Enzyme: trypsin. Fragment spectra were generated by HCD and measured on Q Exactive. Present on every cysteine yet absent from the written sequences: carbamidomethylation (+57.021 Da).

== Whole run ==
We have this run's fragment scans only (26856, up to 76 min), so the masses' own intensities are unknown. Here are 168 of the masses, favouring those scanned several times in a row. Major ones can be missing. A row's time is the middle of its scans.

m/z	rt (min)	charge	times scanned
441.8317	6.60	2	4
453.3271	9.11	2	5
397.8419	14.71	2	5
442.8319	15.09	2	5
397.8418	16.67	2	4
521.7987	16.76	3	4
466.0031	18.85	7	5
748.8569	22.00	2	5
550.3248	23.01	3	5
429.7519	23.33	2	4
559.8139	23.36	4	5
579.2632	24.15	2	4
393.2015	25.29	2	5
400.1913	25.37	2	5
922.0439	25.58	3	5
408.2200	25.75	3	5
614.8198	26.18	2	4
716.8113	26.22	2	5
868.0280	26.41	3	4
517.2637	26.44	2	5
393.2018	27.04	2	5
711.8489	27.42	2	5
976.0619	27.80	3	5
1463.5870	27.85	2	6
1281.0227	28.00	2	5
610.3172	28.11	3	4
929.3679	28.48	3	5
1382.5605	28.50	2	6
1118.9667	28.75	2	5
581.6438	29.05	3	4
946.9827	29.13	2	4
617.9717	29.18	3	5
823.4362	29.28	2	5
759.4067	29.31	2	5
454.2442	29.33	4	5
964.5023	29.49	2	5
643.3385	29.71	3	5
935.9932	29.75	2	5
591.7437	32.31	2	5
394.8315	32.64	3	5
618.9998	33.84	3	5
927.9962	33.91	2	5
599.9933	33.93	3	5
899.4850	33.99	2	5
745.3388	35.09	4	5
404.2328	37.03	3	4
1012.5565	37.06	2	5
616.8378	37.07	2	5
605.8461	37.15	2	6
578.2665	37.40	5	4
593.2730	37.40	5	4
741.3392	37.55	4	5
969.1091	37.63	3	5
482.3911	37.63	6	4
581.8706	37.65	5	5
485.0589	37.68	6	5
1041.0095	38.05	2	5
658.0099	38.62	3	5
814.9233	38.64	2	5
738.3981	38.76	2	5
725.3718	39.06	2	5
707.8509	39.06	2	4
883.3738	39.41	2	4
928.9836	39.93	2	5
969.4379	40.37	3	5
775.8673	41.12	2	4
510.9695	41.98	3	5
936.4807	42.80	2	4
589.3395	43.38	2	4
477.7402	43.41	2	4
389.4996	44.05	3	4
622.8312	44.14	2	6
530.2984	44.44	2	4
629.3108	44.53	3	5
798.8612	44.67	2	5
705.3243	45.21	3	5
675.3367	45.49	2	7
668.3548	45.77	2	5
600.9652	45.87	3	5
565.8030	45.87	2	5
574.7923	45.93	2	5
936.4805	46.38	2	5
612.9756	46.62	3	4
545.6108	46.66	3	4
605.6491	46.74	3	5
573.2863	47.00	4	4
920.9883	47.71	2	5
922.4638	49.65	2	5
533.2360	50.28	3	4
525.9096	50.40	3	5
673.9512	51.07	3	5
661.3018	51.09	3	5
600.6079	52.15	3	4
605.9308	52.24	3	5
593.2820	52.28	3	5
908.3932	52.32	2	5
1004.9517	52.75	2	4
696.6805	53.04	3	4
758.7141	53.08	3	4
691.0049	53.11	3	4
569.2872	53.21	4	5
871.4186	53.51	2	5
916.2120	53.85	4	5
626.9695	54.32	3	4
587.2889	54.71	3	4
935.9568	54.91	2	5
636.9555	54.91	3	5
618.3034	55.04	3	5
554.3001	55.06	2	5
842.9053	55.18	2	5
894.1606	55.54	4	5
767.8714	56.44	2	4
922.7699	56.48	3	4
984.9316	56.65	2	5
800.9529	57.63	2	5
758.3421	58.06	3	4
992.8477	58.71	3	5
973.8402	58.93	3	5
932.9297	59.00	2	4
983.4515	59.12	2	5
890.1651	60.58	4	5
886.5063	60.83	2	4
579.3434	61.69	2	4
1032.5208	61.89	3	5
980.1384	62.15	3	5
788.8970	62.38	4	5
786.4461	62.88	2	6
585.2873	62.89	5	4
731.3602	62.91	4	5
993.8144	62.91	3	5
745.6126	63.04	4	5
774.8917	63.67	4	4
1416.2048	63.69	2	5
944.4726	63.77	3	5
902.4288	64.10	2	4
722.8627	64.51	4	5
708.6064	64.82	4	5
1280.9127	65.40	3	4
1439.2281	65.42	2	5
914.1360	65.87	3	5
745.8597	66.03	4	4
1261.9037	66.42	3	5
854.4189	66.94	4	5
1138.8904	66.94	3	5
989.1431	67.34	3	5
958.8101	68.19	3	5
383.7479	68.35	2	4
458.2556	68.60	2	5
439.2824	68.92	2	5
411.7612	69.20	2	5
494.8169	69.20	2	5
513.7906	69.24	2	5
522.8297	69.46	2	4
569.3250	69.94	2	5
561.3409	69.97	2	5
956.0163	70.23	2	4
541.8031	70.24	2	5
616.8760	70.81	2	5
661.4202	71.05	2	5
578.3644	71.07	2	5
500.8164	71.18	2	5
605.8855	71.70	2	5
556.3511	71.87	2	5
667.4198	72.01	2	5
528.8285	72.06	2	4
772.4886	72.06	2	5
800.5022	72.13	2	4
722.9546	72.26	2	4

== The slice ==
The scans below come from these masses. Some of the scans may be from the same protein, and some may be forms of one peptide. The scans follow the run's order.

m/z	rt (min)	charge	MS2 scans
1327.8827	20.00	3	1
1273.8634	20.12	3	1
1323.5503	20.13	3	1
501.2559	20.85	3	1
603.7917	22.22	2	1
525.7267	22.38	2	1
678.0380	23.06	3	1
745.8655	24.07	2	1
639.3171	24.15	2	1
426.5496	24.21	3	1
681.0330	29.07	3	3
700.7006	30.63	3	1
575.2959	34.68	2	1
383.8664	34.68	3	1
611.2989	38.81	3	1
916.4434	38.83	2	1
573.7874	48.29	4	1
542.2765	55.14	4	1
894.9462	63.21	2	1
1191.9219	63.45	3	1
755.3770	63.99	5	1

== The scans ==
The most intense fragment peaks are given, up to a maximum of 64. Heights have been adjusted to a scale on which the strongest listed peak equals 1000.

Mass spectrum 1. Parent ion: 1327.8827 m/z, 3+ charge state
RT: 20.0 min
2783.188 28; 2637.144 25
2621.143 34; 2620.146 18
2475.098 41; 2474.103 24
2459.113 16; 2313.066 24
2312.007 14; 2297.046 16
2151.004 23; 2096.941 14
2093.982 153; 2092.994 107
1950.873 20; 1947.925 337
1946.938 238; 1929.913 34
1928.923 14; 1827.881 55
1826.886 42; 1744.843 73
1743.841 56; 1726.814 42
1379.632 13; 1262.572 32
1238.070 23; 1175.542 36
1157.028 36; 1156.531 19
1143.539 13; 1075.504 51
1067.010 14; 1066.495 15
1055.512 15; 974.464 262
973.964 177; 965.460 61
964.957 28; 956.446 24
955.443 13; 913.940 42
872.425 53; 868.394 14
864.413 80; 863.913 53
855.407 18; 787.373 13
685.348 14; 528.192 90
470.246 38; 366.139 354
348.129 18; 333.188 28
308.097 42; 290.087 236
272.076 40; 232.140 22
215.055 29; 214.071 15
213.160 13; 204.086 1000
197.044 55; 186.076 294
Suggested sequence: VLTNQESPYQN(+2237.78)HTGR
Estimated confidence: good
Assignments:
204.086: HexNAc
366.139: HexHexNAc
186.076: HexNAc-H2O
974.464: Y1++ 13C
290.087: NeuGc-H2O
973.964: Y1++
2093.982: Y1+Fuc 13C
2092.994: Y1+Fuc
528.192: Hex2HexNAc
1744.843: Y0 13C
1743.841: Y0
872.425: Y0++
1075.504: Y2++
308.097: NeuGc
2475.098: Y4 13C
470.246: y4
1157.028: Y3++ 13C
333.188: y3
2474.103: Y4
232.140: y2
1156.531: Y3++
685.348: b6
213.160: b2
955.443: y8-NH3
1143.539: b10-NH3

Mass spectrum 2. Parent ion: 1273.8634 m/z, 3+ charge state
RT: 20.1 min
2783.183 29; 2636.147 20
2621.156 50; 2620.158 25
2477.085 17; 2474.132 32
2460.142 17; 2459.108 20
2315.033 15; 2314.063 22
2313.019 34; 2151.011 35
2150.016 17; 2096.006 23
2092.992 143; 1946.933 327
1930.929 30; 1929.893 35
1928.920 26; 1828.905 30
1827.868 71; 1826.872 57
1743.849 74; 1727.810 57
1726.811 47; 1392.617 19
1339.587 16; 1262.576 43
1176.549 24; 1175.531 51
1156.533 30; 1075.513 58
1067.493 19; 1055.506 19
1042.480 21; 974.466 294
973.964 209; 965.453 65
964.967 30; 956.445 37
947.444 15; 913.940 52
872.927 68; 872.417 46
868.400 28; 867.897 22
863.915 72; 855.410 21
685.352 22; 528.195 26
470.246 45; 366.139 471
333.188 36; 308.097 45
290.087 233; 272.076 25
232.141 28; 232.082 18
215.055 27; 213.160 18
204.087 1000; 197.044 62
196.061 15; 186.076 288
Suggested sequence: VLTNQESPYQN(+2075.73)HTGR
Estimated confidence: good
Assignments:
204.087: HexNAc
366.139: HexHexNAc
1946.933: Y1
974.466: Y1++ 13C
186.076: HexNAc-H2O
290.087: NeuGc-H2O
973.964: Y1++
2092.992: Y1+Fuc
1743.849: Y0
1075.513: Y2++
872.417: Y0++
470.246: y4
308.097: NeuGc
333.188: y3
2151.011: Y2 13C
1156.533: Y3++
232.141: y2
528.195: Hex2HexNAc
685.352: b6
1042.480: y9-NH3
2636.147: Y5
213.160: b2
2150.016: Y2

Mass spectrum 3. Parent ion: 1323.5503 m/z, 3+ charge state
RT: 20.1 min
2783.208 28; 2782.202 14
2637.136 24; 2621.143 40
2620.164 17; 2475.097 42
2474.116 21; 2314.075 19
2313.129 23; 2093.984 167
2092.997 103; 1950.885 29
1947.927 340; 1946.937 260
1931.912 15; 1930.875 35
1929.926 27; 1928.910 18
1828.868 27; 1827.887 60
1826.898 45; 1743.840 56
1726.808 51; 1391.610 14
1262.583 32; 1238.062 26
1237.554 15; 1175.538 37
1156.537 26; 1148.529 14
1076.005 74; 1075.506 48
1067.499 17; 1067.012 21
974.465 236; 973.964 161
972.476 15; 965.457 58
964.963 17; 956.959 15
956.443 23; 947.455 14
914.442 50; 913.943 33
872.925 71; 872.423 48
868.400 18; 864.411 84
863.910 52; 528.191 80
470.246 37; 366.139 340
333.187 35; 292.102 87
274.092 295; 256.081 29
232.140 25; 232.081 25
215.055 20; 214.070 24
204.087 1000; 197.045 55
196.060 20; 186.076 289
Suggested sequence: VLTNQESPYQNHTGR carrying about 2223 Da of N-glycan of unsettled composition, taking the precursor as the M+2 isotope peak
Estimated confidence: good
Assignments:
204.087: HexNAc
366.139: HexHexNAc
1947.927: Y1 13C
186.076: HexNAc-H2O
1946.937: Y1
974.465: Y1++ 13C
2093.984: Y1+Fuc 13C
973.964: Y1++
2092.997: Y1+Fuc
528.191: Hex2HexNAc
1076.005: Y2++ 13C
872.925: Y0++ 13C
1743.840: Y0
872.423: Y0++
1075.506: Y2++
470.246: y4
333.187: y3
1156.537: Y3++
1238.062: Y4++ 13C
232.140: y2
2474.116: Y4
972.476: y8
1237.554: Y4++
1148.529: Y2+Fuc++

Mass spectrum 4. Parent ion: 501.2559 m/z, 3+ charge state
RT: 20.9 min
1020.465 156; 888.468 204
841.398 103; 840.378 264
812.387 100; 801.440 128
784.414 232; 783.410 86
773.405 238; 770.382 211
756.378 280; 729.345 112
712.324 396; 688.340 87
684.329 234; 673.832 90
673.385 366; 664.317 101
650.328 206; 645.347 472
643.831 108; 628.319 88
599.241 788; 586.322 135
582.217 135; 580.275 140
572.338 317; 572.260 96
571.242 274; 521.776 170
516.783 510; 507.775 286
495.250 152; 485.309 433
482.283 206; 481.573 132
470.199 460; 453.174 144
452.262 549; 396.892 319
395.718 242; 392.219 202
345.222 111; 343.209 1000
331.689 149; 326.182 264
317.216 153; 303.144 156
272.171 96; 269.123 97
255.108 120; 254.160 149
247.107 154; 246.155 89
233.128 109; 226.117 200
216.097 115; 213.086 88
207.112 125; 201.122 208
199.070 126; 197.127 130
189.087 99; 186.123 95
Suggested sequence: (-17.03)-QSDREIQYRPAR
Estimated confidence: firm
Assignments:
343.209: y3
599.241: b5
452.262: y7++
516.783: y8++
645.347: y5-NH3
470.199: b4
712.324: b6
396.892: y9+++
507.775: y8-H2O++
571.242: a5
326.182: y3-NH3
840.378: b7
395.718: y6++
773.405: y6-NH3
684.329: a6
482.283: y4-NH3
495.250: parent-H2O+++
254.160: internal RP
331.689: y5++
453.174: b4-NH3
580.275: b9++
582.217: b5-NH3
586.322: y9-NH3++
199.070: b2
643.831: y10-NH3++
664.317: b11++
812.387: a7
246.155: y2

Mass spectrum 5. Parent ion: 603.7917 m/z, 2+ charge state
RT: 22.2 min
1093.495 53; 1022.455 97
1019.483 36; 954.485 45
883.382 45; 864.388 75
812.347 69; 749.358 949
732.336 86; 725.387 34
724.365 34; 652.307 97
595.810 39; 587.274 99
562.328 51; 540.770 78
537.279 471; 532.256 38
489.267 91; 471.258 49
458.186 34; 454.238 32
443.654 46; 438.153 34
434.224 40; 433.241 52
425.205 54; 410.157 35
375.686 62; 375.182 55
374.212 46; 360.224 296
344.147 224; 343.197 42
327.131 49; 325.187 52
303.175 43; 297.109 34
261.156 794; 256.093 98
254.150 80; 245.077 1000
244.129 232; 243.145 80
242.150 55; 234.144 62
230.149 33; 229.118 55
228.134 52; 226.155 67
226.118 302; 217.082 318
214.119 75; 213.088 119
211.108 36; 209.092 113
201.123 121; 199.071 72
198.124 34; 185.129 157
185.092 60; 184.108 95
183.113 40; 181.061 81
Suggested sequence: LAGTDPDYAQR
Estimated confidence: firm
Assignments:
749.358: y6
537.279: y4
185.129: b2
652.307: y5
1022.455: y9
732.336: y6-NH3
864.388: y7
242.150: b3
375.182: y6++
1093.495: y10
325.187: b4-H2O
374.212: y3
303.175: y2
343.197: b4

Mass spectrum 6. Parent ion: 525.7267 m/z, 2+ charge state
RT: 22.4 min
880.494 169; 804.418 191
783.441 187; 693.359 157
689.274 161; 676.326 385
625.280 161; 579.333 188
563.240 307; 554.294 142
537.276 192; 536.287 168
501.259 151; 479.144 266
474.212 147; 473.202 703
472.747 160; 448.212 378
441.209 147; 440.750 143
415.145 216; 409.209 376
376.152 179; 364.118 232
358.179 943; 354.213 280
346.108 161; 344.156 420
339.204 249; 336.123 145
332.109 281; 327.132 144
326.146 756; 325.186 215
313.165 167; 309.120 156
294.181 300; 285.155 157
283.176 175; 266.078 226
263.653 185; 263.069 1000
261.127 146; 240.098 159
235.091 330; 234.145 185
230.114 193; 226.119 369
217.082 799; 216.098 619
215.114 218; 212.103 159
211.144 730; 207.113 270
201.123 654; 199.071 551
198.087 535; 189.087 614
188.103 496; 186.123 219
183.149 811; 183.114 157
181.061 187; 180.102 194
Suggested sequence: NTQPIM(+15.99)DTD
Estimated confidence: firm
Assignments:
358.179: internal PIM(+15.99)
217.082: y2-H2O
326.146: b3-H2O
216.098: b2
199.071: b2-NH3
198.087: b2-H2O
188.103: a2
344.156: b3
235.091: y2
332.109: y3-H2O
479.144: y4-H2O
339.204: internal QPI
364.118: internal M(+15.99)DT
376.152: internal IM(+15.99)D
536.287: b5-H2O
346.108: internal M(+15.99)DT-H2O
689.274: y6-H2O
441.209: b4
327.132: b3-NH3
554.294: b5

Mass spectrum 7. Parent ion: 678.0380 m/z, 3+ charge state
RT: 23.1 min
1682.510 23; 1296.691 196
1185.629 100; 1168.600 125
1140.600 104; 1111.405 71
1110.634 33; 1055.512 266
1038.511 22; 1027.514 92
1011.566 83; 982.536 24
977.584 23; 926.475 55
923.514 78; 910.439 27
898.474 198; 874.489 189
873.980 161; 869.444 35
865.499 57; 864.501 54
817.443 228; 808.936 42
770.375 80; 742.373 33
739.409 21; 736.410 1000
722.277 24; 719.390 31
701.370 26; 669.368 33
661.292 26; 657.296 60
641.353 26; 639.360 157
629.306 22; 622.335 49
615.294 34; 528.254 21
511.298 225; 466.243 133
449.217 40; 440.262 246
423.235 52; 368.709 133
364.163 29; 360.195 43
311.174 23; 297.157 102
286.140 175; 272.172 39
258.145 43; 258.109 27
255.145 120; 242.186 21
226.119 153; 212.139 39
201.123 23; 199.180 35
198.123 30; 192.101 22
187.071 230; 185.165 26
Suggested sequence: GEVIGGRQEELKPQAPAPR
Estimated confidence: firm
Assignments:
736.410: y7
1055.512: b10
440.262: y4
187.071: b2
817.443: y15++
511.298: y5
898.474: a9
1296.691: b12
874.489: y16++ 13C
286.140: b3
873.980: y16++
639.360: y6
226.119: internal PQ
368.709: y7++
1168.600: b11
255.145: y2-NH3
1140.600: a11
297.157: internal PQA
1027.514: a10
923.514: y17++
865.499: y8 13C
926.475: b9
864.501: y8
423.235: y4-NH3
622.335: y6-NH3
258.145: a3
360.195: y7-NH3++
808.936: y15-NH3++
272.172: y2
669.368: b7
719.390: y7-NH3
198.123: internal PQ-CO
258.109: internal QE
977.584: y9
242.186: internal LK
528.254: b10++

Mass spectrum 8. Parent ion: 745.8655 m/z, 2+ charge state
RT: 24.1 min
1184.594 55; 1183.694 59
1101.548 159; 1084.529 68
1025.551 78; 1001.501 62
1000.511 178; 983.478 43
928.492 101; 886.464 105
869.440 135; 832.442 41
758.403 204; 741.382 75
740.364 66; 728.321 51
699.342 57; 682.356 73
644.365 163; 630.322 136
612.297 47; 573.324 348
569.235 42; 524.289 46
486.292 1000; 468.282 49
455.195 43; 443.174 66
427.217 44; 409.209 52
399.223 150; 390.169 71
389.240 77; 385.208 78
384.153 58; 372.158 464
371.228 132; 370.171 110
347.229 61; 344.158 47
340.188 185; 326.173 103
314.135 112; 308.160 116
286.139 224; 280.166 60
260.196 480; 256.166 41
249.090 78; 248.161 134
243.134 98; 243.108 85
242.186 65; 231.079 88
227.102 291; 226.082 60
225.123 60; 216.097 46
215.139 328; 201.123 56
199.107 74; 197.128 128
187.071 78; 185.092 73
Suggested sequence: ELM(+15.99)TNQNASPELK
Estimated confidence: firm
Assignments:
486.292: y4
260.196: y2
372.158: b3-H2O
573.324: y5
215.139: a2
227.102: internal PE
758.403: y7
340.188: internal PEL
1000.511: y9
644.365: y6
1101.548: y10
869.440: y8-NH3
371.228: y3-H2O
314.135: internal SPE
370.171: internal NASP
886.464: y8
326.173: b3-CH4SO
243.134: b2
231.079: internal M(+15.99)T-H2O
243.108: internal NQ
249.090: internal M(+15.99)T
389.240: y3
741.382: y7-NH3
199.107: internal PE-CO
185.092: internal SP
390.169: b3
1084.529: y10-NH3
242.186: y2-H2O
225.123: b2-H2O
1184.594: y11-CH4SO
468.282: y4-H2O
344.158: internal TNQ
216.097: internal TN
427.217: b4-CH4SO
983.478: y9-NH3

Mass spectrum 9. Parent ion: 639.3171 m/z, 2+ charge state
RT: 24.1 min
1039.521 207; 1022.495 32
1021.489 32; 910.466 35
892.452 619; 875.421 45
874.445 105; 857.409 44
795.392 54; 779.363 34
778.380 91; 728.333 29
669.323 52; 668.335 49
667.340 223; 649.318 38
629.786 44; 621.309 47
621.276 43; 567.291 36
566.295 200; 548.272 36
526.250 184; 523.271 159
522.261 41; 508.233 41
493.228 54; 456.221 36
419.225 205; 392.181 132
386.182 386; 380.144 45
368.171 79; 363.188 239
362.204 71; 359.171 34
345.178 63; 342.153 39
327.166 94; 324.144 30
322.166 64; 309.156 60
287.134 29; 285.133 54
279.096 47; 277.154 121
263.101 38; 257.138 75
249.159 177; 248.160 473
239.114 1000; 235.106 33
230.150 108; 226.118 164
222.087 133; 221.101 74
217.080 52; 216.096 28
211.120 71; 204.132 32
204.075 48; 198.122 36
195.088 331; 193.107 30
Suggested sequence: THFPQTFGGGTK
Estimated confidence: firm
Assignments:
239.114: b2
892.452: y9
248.160: y2
386.182: b3
667.340: y7
1039.521: y10
419.225: y5
566.295: y6
226.118: internal PQ
230.150: y2-H2O
874.445: y9-H2O
327.166: internal PQT
778.380: y8-NH3
368.171: b3-H2O
257.138: internal HF-CO
221.101: b2-H2O
362.204: y4
211.120: a2
345.178: y4-NH3
309.156: internal PQT-H2O
795.392: y8
285.133: internal HF
875.421: y9-NH3
198.122: internal PQ-CO
1022.495: y10-NH3
216.096: internal GGT

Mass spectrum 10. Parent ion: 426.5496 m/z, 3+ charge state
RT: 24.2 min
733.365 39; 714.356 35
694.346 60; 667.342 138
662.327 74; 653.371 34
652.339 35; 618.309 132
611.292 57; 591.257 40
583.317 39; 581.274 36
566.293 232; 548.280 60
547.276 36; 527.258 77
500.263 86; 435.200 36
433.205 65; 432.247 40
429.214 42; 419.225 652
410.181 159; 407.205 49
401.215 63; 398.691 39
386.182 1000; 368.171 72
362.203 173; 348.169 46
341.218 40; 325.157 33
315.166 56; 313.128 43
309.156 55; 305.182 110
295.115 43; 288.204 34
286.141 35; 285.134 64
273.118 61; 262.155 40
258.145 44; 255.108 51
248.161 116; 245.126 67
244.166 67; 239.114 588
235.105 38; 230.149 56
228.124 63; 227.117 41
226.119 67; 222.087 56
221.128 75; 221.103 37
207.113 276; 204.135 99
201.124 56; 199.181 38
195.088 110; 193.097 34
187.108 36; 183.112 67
Same neutral mass as scan 9, in a different charge state and at about the same time. The peaks in common include scan 9's b2, b3, y2, y4, y5, y6 and y7.
Suggested sequence: THFPQTFGGGTK
Estimated confidence: firm
Assignments:
386.182: b3
419.225: y5
239.114: b2
566.293: y6
362.203: y4
667.342: y7
248.161: y2
305.182: y3
368.171: b3-H2O
226.119: internal PQ
245.126: internal FP
285.134: internal HF
401.215: y5-H2O
273.118: internal GGGT
548.280: y6-H2O
611.292: b5
230.149: y2-H2O
221.103: b2-H2O

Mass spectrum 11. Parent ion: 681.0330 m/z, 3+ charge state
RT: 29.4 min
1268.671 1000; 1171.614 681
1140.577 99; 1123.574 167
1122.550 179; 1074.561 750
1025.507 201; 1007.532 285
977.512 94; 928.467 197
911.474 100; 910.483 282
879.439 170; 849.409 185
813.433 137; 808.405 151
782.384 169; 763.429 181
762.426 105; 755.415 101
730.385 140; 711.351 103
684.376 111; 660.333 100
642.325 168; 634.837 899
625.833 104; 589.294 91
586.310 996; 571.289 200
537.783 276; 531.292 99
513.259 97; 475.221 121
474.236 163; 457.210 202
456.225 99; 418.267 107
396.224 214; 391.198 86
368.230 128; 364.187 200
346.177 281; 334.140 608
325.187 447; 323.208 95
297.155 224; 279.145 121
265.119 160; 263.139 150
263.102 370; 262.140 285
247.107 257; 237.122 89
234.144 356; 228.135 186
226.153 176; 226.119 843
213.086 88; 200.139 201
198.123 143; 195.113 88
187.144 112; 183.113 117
Suggested sequence: APQVYTIPPPKEQMAKDK
Estimated confidence: firm
Assignments:
1268.671: y11
586.310: y10++
634.837: y11++
226.119: internal PQ
1074.561: y9
1171.614: y10
325.187: internal PQV
262.140: y2
346.177: internal VYT-H2O
537.783: y9++
247.107: internal YT-H2O
297.155: b3
396.224: b4
200.139: internal AK
364.187: internal VYT
228.135: internal QV
849.409: y7
226.153: internal PK
642.325: b6-H2O
265.119: internal YT
263.139: internal VY
198.123: internal PQ-CO
368.230: a4
279.145: b3-H2O
625.833: y11-H2O++
711.351: internal PPKEQM
755.415: b7-H2O
660.333: b6
323.208: internal PPK
977.512: y8
589.294: internal PQVYT
237.122: internal YT-CO
195.113: internal PP
391.198: internal QVY

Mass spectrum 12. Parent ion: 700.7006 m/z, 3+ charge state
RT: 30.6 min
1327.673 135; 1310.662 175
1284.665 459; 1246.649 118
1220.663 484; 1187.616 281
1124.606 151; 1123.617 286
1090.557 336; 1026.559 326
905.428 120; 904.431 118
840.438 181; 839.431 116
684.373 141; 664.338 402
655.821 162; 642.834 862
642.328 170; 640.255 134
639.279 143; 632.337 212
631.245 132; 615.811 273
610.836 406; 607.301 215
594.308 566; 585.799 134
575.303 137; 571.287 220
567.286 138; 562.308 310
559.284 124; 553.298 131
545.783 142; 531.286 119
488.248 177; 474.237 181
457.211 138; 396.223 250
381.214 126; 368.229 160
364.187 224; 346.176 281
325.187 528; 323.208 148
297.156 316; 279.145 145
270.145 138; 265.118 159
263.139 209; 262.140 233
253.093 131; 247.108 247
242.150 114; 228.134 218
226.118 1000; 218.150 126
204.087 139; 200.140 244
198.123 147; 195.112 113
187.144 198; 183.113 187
Suggested sequence: none found

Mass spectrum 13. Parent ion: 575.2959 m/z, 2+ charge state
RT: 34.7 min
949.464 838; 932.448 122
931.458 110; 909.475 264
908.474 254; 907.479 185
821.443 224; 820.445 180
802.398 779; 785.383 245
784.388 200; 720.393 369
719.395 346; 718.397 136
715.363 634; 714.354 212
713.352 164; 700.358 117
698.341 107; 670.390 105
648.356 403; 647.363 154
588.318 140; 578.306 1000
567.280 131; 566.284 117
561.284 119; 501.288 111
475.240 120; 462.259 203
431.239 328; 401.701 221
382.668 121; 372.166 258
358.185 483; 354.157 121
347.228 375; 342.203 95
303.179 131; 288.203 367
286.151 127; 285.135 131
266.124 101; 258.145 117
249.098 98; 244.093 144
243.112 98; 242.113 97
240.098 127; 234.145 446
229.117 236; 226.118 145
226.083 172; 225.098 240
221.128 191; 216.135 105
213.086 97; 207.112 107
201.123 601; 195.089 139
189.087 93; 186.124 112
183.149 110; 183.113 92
Suggested sequence: SIFSHFQQR
Estimated confidence: firm
Assignments:
578.306: y4
949.464: y7
802.398: y6
715.363: y5
201.123: b2
358.185: y5++
431.239: y3
372.166: internal FSH
785.383: y6-NH3
225.098: internal SH
401.701: y6++
784.388: y6-H2O
303.179: y2
285.135: internal HF
286.151: y2-NH3
932.448: y7-NH3
354.157: internal FSH-H2O
475.240: y7++
561.284: y4-NH3
566.284: parent-H2O++
931.458: y7-H2O
698.341: y5-NH3
183.113: b2-H2O

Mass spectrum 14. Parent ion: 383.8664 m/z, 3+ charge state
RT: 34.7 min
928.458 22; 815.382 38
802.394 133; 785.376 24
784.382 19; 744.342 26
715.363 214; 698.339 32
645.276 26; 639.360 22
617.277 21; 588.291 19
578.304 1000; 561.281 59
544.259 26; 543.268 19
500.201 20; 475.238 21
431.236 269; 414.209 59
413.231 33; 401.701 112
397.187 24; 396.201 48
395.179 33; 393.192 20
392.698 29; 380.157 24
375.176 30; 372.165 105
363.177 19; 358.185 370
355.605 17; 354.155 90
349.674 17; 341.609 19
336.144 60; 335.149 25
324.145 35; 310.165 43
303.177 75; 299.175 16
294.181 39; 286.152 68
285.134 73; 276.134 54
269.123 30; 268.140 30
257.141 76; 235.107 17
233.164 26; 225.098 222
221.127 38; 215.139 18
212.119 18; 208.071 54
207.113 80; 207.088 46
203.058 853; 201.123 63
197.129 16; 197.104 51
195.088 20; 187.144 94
The same neutral mass as scan 13, in a different charge state and at about the same time. Recurring here: that scan's y2, y3, y4, y5, y5++, y6, y6++ and y7++.
Suggested sequence: SIFSHFQQR
Estimated confidence: firm
Assignments:
578.304: y4
358.185: y5++
431.236: y3
225.098: internal SH
715.363: y5
802.394: y6
401.701: y6++
372.165: internal FSH
354.155: internal FSH-H2O
207.113: internal FS-CO
257.141: internal HF-CO
303.177: y2
285.134: internal HF
286.152: y2-NH3
201.123: b2
414.209: y3-NH3
561.281: y4-NH3
276.134: internal FQ
197.104: internal SH-CO
207.088: internal SH-H2O
698.339: y5-NH3
392.698: y6-H2O++
475.238: y7++
393.192: y6-NH3++
784.382: y6-H2O
349.674: y5-NH3++
235.107: internal FS

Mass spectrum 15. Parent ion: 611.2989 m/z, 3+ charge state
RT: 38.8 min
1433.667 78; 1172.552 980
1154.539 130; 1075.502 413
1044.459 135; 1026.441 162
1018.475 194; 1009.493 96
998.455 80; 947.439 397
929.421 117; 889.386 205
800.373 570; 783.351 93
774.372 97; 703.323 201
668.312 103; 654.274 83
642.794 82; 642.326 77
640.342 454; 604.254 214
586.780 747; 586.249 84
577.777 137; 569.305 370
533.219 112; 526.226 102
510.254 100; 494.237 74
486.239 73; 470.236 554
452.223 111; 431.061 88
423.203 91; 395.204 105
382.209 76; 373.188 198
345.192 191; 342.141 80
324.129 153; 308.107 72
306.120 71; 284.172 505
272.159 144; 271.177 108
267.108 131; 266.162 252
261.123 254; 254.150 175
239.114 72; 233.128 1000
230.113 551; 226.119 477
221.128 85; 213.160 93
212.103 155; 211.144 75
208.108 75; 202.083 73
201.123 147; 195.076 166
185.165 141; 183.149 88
Suggested sequence: AVTQPYPGAFCAVGEHK
Estimated confidence: firm
Assignments:
233.128: internal PY-CO
1172.552: y11
586.780: y11++
800.373: y7
470.236: y4
230.113: internal TQ
284.172: y2
226.119: internal QP
640.342: y6
1075.502: y10
947.439: y8
569.305: y5
261.123: internal PY
266.162: y2-H2O
604.254: internal PGAFCA
373.188: internal PGAF
1018.475: y9
254.150: b3-H2O
212.103: internal TQ-H2O
324.129: internal GEH
201.123: internal VT
272.159: b3
577.777: y11-H2O++
267.108: internal EH
1154.539: y11-H2O
533.219: internal PGAFC
452.223: y4-H2O
395.204: y3-H2O
668.312: y12++
783.351: y7-NH3
642.326: b6-H2O
382.209: b4-H2O
486.239: internal QPYP
308.107: internal FC
239.114: internal EH-CO
306.120: internal GEH-H2O

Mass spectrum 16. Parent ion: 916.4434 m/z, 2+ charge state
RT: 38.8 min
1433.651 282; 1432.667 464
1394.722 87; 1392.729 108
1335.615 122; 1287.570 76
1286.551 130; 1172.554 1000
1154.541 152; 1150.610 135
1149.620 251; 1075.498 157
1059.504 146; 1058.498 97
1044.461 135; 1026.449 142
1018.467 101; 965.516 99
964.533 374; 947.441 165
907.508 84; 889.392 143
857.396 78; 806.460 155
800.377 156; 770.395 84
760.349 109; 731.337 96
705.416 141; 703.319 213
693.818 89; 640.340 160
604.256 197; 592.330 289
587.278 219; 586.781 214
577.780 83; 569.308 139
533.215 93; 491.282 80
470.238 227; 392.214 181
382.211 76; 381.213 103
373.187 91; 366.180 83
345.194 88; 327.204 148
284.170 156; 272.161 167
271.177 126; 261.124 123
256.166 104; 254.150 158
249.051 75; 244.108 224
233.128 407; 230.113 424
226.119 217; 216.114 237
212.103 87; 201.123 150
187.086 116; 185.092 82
The same neutral mass as scan 15, in a different charge state and at about the same time. The peaks in common include scan 15's y5, y6, y7, y8, y9, y10, y11 and y11++.
Suggested sequence: AVTQPYPGAFCAVGEHK
Estimated confidence: firm
Assignments:
1172.554: y11
1432.667: y13
470.238: y4
587.278: y11++ 13C
226.119: internal PGA
586.781: y11++
604.256: internal PGAFCA
272.161: b3
947.441: y8
640.340: y6
254.150: b3-H2O
1075.498: y10
284.170: y2
800.377: y7
1154.541: y11-H2O
569.308: y5
1335.615: y12
1018.467: y9
533.215: internal PGAFC
373.187: internal PGAF
577.780: y11-H2O++
382.211: b4-H2O

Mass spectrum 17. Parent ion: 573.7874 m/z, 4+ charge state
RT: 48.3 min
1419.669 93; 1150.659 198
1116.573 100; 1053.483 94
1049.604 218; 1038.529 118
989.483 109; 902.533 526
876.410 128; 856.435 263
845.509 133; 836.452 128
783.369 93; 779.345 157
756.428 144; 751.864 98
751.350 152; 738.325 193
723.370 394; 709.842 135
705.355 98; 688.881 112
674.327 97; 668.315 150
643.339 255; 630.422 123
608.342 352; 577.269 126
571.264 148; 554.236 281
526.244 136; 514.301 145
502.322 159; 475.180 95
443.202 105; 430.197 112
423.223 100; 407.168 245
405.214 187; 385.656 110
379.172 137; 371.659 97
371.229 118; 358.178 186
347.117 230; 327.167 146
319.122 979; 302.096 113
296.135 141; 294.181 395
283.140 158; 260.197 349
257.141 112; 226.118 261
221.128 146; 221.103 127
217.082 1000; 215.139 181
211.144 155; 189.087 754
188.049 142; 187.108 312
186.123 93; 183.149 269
Suggested sequence: CWQGTHFPQTFGGGTKLEIK
Estimated confidence: firm
Assignments:
319.122: a2
902.533: y9
260.197: y2
347.117: b2
1049.604: y10
1150.659: y11
502.322: y4
327.167: internal PQT
296.135: internal GTH
845.509: y8
630.422: y5
371.229: y3-H2O
385.656: b6++
443.202: internal GTHF
475.180: b3

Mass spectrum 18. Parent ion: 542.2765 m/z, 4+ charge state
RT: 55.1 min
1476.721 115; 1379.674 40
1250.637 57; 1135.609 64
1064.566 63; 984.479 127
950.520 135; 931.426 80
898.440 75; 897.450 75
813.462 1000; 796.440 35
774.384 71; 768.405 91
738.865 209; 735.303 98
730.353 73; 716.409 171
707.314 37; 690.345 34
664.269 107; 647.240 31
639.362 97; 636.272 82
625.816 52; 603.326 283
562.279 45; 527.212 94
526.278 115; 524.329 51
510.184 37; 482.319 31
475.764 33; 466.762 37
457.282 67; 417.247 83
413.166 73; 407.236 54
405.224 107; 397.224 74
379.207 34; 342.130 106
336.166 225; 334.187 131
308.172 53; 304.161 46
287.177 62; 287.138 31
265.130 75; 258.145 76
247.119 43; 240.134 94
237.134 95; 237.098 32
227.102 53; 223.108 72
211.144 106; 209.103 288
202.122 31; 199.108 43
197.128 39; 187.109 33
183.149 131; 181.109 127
Suggested sequence: N(+0.98)GIPVHAPEDANHPLWIER
Estimated confidence: fair
Also possible: NGIPVHAPEDANHPLWIER picked at isotope +1 (speculative)
Assignments for the first candidate:
813.462: y6
209.103: internal HA
603.326: y4
738.865: y12++
716.409: y5
950.520: y7
334.187: internal PVH
183.149: internal IP-CO
181.109: internal HA-CO
1476.721: y12
405.224: internal PVHA
664.269: internal PEDANH
211.144: internal IP
342.130: internal PED
237.134: internal VH
527.212: internal PEDAN
417.247: y3
258.145: a3
898.440: b9-H2O
397.224: internal PLW
413.166: internal APED
730.353: y12-NH3++
774.384: y13++
1135.609: y9
1064.566: y8
1250.637: y10
407.236: y6++
227.102: internal PE
308.172: internal VHA
625.816: y10++
304.161: y2
562.279: y14+++
199.108: internal PE-CO
1379.674: y11
197.128: internal PV
466.762: y7-H2O++
796.440: y6-NH3
379.207: y9+++
475.764: y7++
287.138: y2-NH3

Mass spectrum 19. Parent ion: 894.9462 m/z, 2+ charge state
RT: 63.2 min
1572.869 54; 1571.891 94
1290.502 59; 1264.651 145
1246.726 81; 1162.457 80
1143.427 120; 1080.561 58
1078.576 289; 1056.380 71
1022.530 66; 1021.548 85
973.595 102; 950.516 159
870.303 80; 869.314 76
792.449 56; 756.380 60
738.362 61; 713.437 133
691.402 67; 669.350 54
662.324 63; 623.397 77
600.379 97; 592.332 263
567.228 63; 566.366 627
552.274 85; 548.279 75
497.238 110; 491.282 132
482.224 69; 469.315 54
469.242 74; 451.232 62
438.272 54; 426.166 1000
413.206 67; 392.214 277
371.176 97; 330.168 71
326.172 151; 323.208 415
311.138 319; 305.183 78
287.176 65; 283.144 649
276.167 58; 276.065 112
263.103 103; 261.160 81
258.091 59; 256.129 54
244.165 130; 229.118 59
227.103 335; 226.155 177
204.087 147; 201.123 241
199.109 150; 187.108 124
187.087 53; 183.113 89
Suggested sequence: YFDVWGAGTTVTVSSAK
Estimated confidence: firm
Assignments:
426.166: b3
283.144: a2
311.138: b2
1078.576: y12
392.214: y4
592.332: y6
201.123: y2-NH3
950.516: y10
1264.651: y13
491.282: y5
187.108: internal VS
263.103: internal FD
1021.548: y11
305.183: y3
691.402: y7
287.176: y3-H2O
792.449: y8

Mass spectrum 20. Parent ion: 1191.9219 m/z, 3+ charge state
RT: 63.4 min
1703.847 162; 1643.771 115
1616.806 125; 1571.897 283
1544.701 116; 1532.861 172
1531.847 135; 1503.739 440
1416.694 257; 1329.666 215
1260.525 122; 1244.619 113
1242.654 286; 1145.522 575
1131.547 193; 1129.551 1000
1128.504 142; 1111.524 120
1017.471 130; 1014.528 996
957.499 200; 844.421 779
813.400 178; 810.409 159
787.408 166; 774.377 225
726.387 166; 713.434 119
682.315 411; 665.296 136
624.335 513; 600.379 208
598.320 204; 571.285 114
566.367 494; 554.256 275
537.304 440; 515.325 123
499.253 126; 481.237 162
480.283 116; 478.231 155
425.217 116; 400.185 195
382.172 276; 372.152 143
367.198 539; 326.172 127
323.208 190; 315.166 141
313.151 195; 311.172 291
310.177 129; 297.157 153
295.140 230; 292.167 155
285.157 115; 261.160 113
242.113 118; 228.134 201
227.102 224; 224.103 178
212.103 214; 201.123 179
Suggested sequence: GDYKPNVNEQPGSASVVQSISSSLN(+0.98)GIGYSGIGYK
Estimated confidence: firm
Assignments:
1129.551: y11
1014.528: y10
844.421: y8
1145.522: b10
367.198: y3
624.335: y6
537.304: y5
1503.739: y15
682.315: internal PNVNEQ
311.172: internal PNV
1242.654: y12
554.256: internal PNVNE
1416.694: y14
774.377: b7
1329.666: y13
212.103: internal PN
228.134: internal VQ
957.499: y9
313.151: internal PGSA
400.185: internal PGSAS
201.123: internal SI
224.103: internal PGS-H2O
787.408: y7
1703.847: y17
292.167: y2-H2O
297.157: internal VQS-H2O
372.152: internal NEQ
1128.504: b10-NH3
315.166: internal VQS
1017.471: b9
310.177: y2
499.253: y10-NH3++
1616.806: y16
242.113: internal PGS
1544.701: b15
425.217: internal PNVN
480.283: y4
1643.771: b16

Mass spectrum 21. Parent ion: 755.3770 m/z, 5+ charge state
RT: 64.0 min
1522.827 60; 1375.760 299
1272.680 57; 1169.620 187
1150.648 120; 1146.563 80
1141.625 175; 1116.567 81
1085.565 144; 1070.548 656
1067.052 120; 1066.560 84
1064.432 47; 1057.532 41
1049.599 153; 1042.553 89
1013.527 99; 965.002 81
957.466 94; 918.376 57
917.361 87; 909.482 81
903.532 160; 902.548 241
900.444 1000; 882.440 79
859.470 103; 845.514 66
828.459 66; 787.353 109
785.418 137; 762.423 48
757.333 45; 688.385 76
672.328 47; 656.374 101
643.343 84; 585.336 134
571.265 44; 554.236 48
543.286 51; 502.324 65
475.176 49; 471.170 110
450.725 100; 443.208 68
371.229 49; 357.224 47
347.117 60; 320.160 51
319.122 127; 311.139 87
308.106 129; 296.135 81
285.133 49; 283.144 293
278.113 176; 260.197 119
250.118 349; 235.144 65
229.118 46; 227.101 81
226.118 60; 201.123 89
Suggested sequence: ISRMEAEDLGIYFCSQTTHVPWTFGGGTKLEIK picked at isotope +1
Estimated confidence: fair
Also possible: ISRMEAEDLGIYFCSQ(+0.98)TTHVPWTFGGGTKLEIK (speculative)
Assignments for the first candidate:
1049.599: y10
1150.648: y11
260.197: y2
201.123: b2
845.514: y8
502.324: y4
371.229: y3-H2O
357.224: b3

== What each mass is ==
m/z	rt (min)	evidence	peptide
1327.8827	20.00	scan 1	VLTNQESPYQN(+2237.78)HTGR
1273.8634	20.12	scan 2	VLTNQESPYQN(+2075.73)HTGR
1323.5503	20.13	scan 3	VLTNQESPYQNHTGR carrying about 2223 Da of N-glycan of unsettled composition, taking the precursor as the M+2 isotope peak
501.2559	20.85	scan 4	(-17.03)-QSDREIQYRPAR
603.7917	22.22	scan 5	LAGTDPDYAQR
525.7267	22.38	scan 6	NTQPIM(+15.99)DTD
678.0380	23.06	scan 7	GEVIGGRQEELKPQAPAPR
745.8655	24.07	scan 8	ELM(+15.99)TNQNASPELK
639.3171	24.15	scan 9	THFPQTFGGGTK
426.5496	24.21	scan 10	THFPQTFGGGTK
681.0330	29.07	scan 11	APQVYTIPPPKEQMAKDK
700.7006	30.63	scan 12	not assigned
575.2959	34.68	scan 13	SIFSHFQQR
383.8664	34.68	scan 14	SIFSHFQQR
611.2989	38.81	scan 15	AVTQPYPGAFCAVGEHK
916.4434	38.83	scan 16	AVTQPYPGAFCAVGEHK
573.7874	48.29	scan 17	CWQGTHFPQTFGGGTKLEIK
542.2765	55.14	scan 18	N(+0.98)GIPVHAPEDANHPLWIER (uncertain)
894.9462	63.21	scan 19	YFDVWGAGTTVTVSSAK
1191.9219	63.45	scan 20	GDYKPNVNEQPGSASVVQSISSSLN(+0.98)GIGYSGIGYK
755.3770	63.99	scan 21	ISRMEAEDLGIYFCSQTTHVPWTFGGGTKLEIK picked at isotope +1 (uncertain)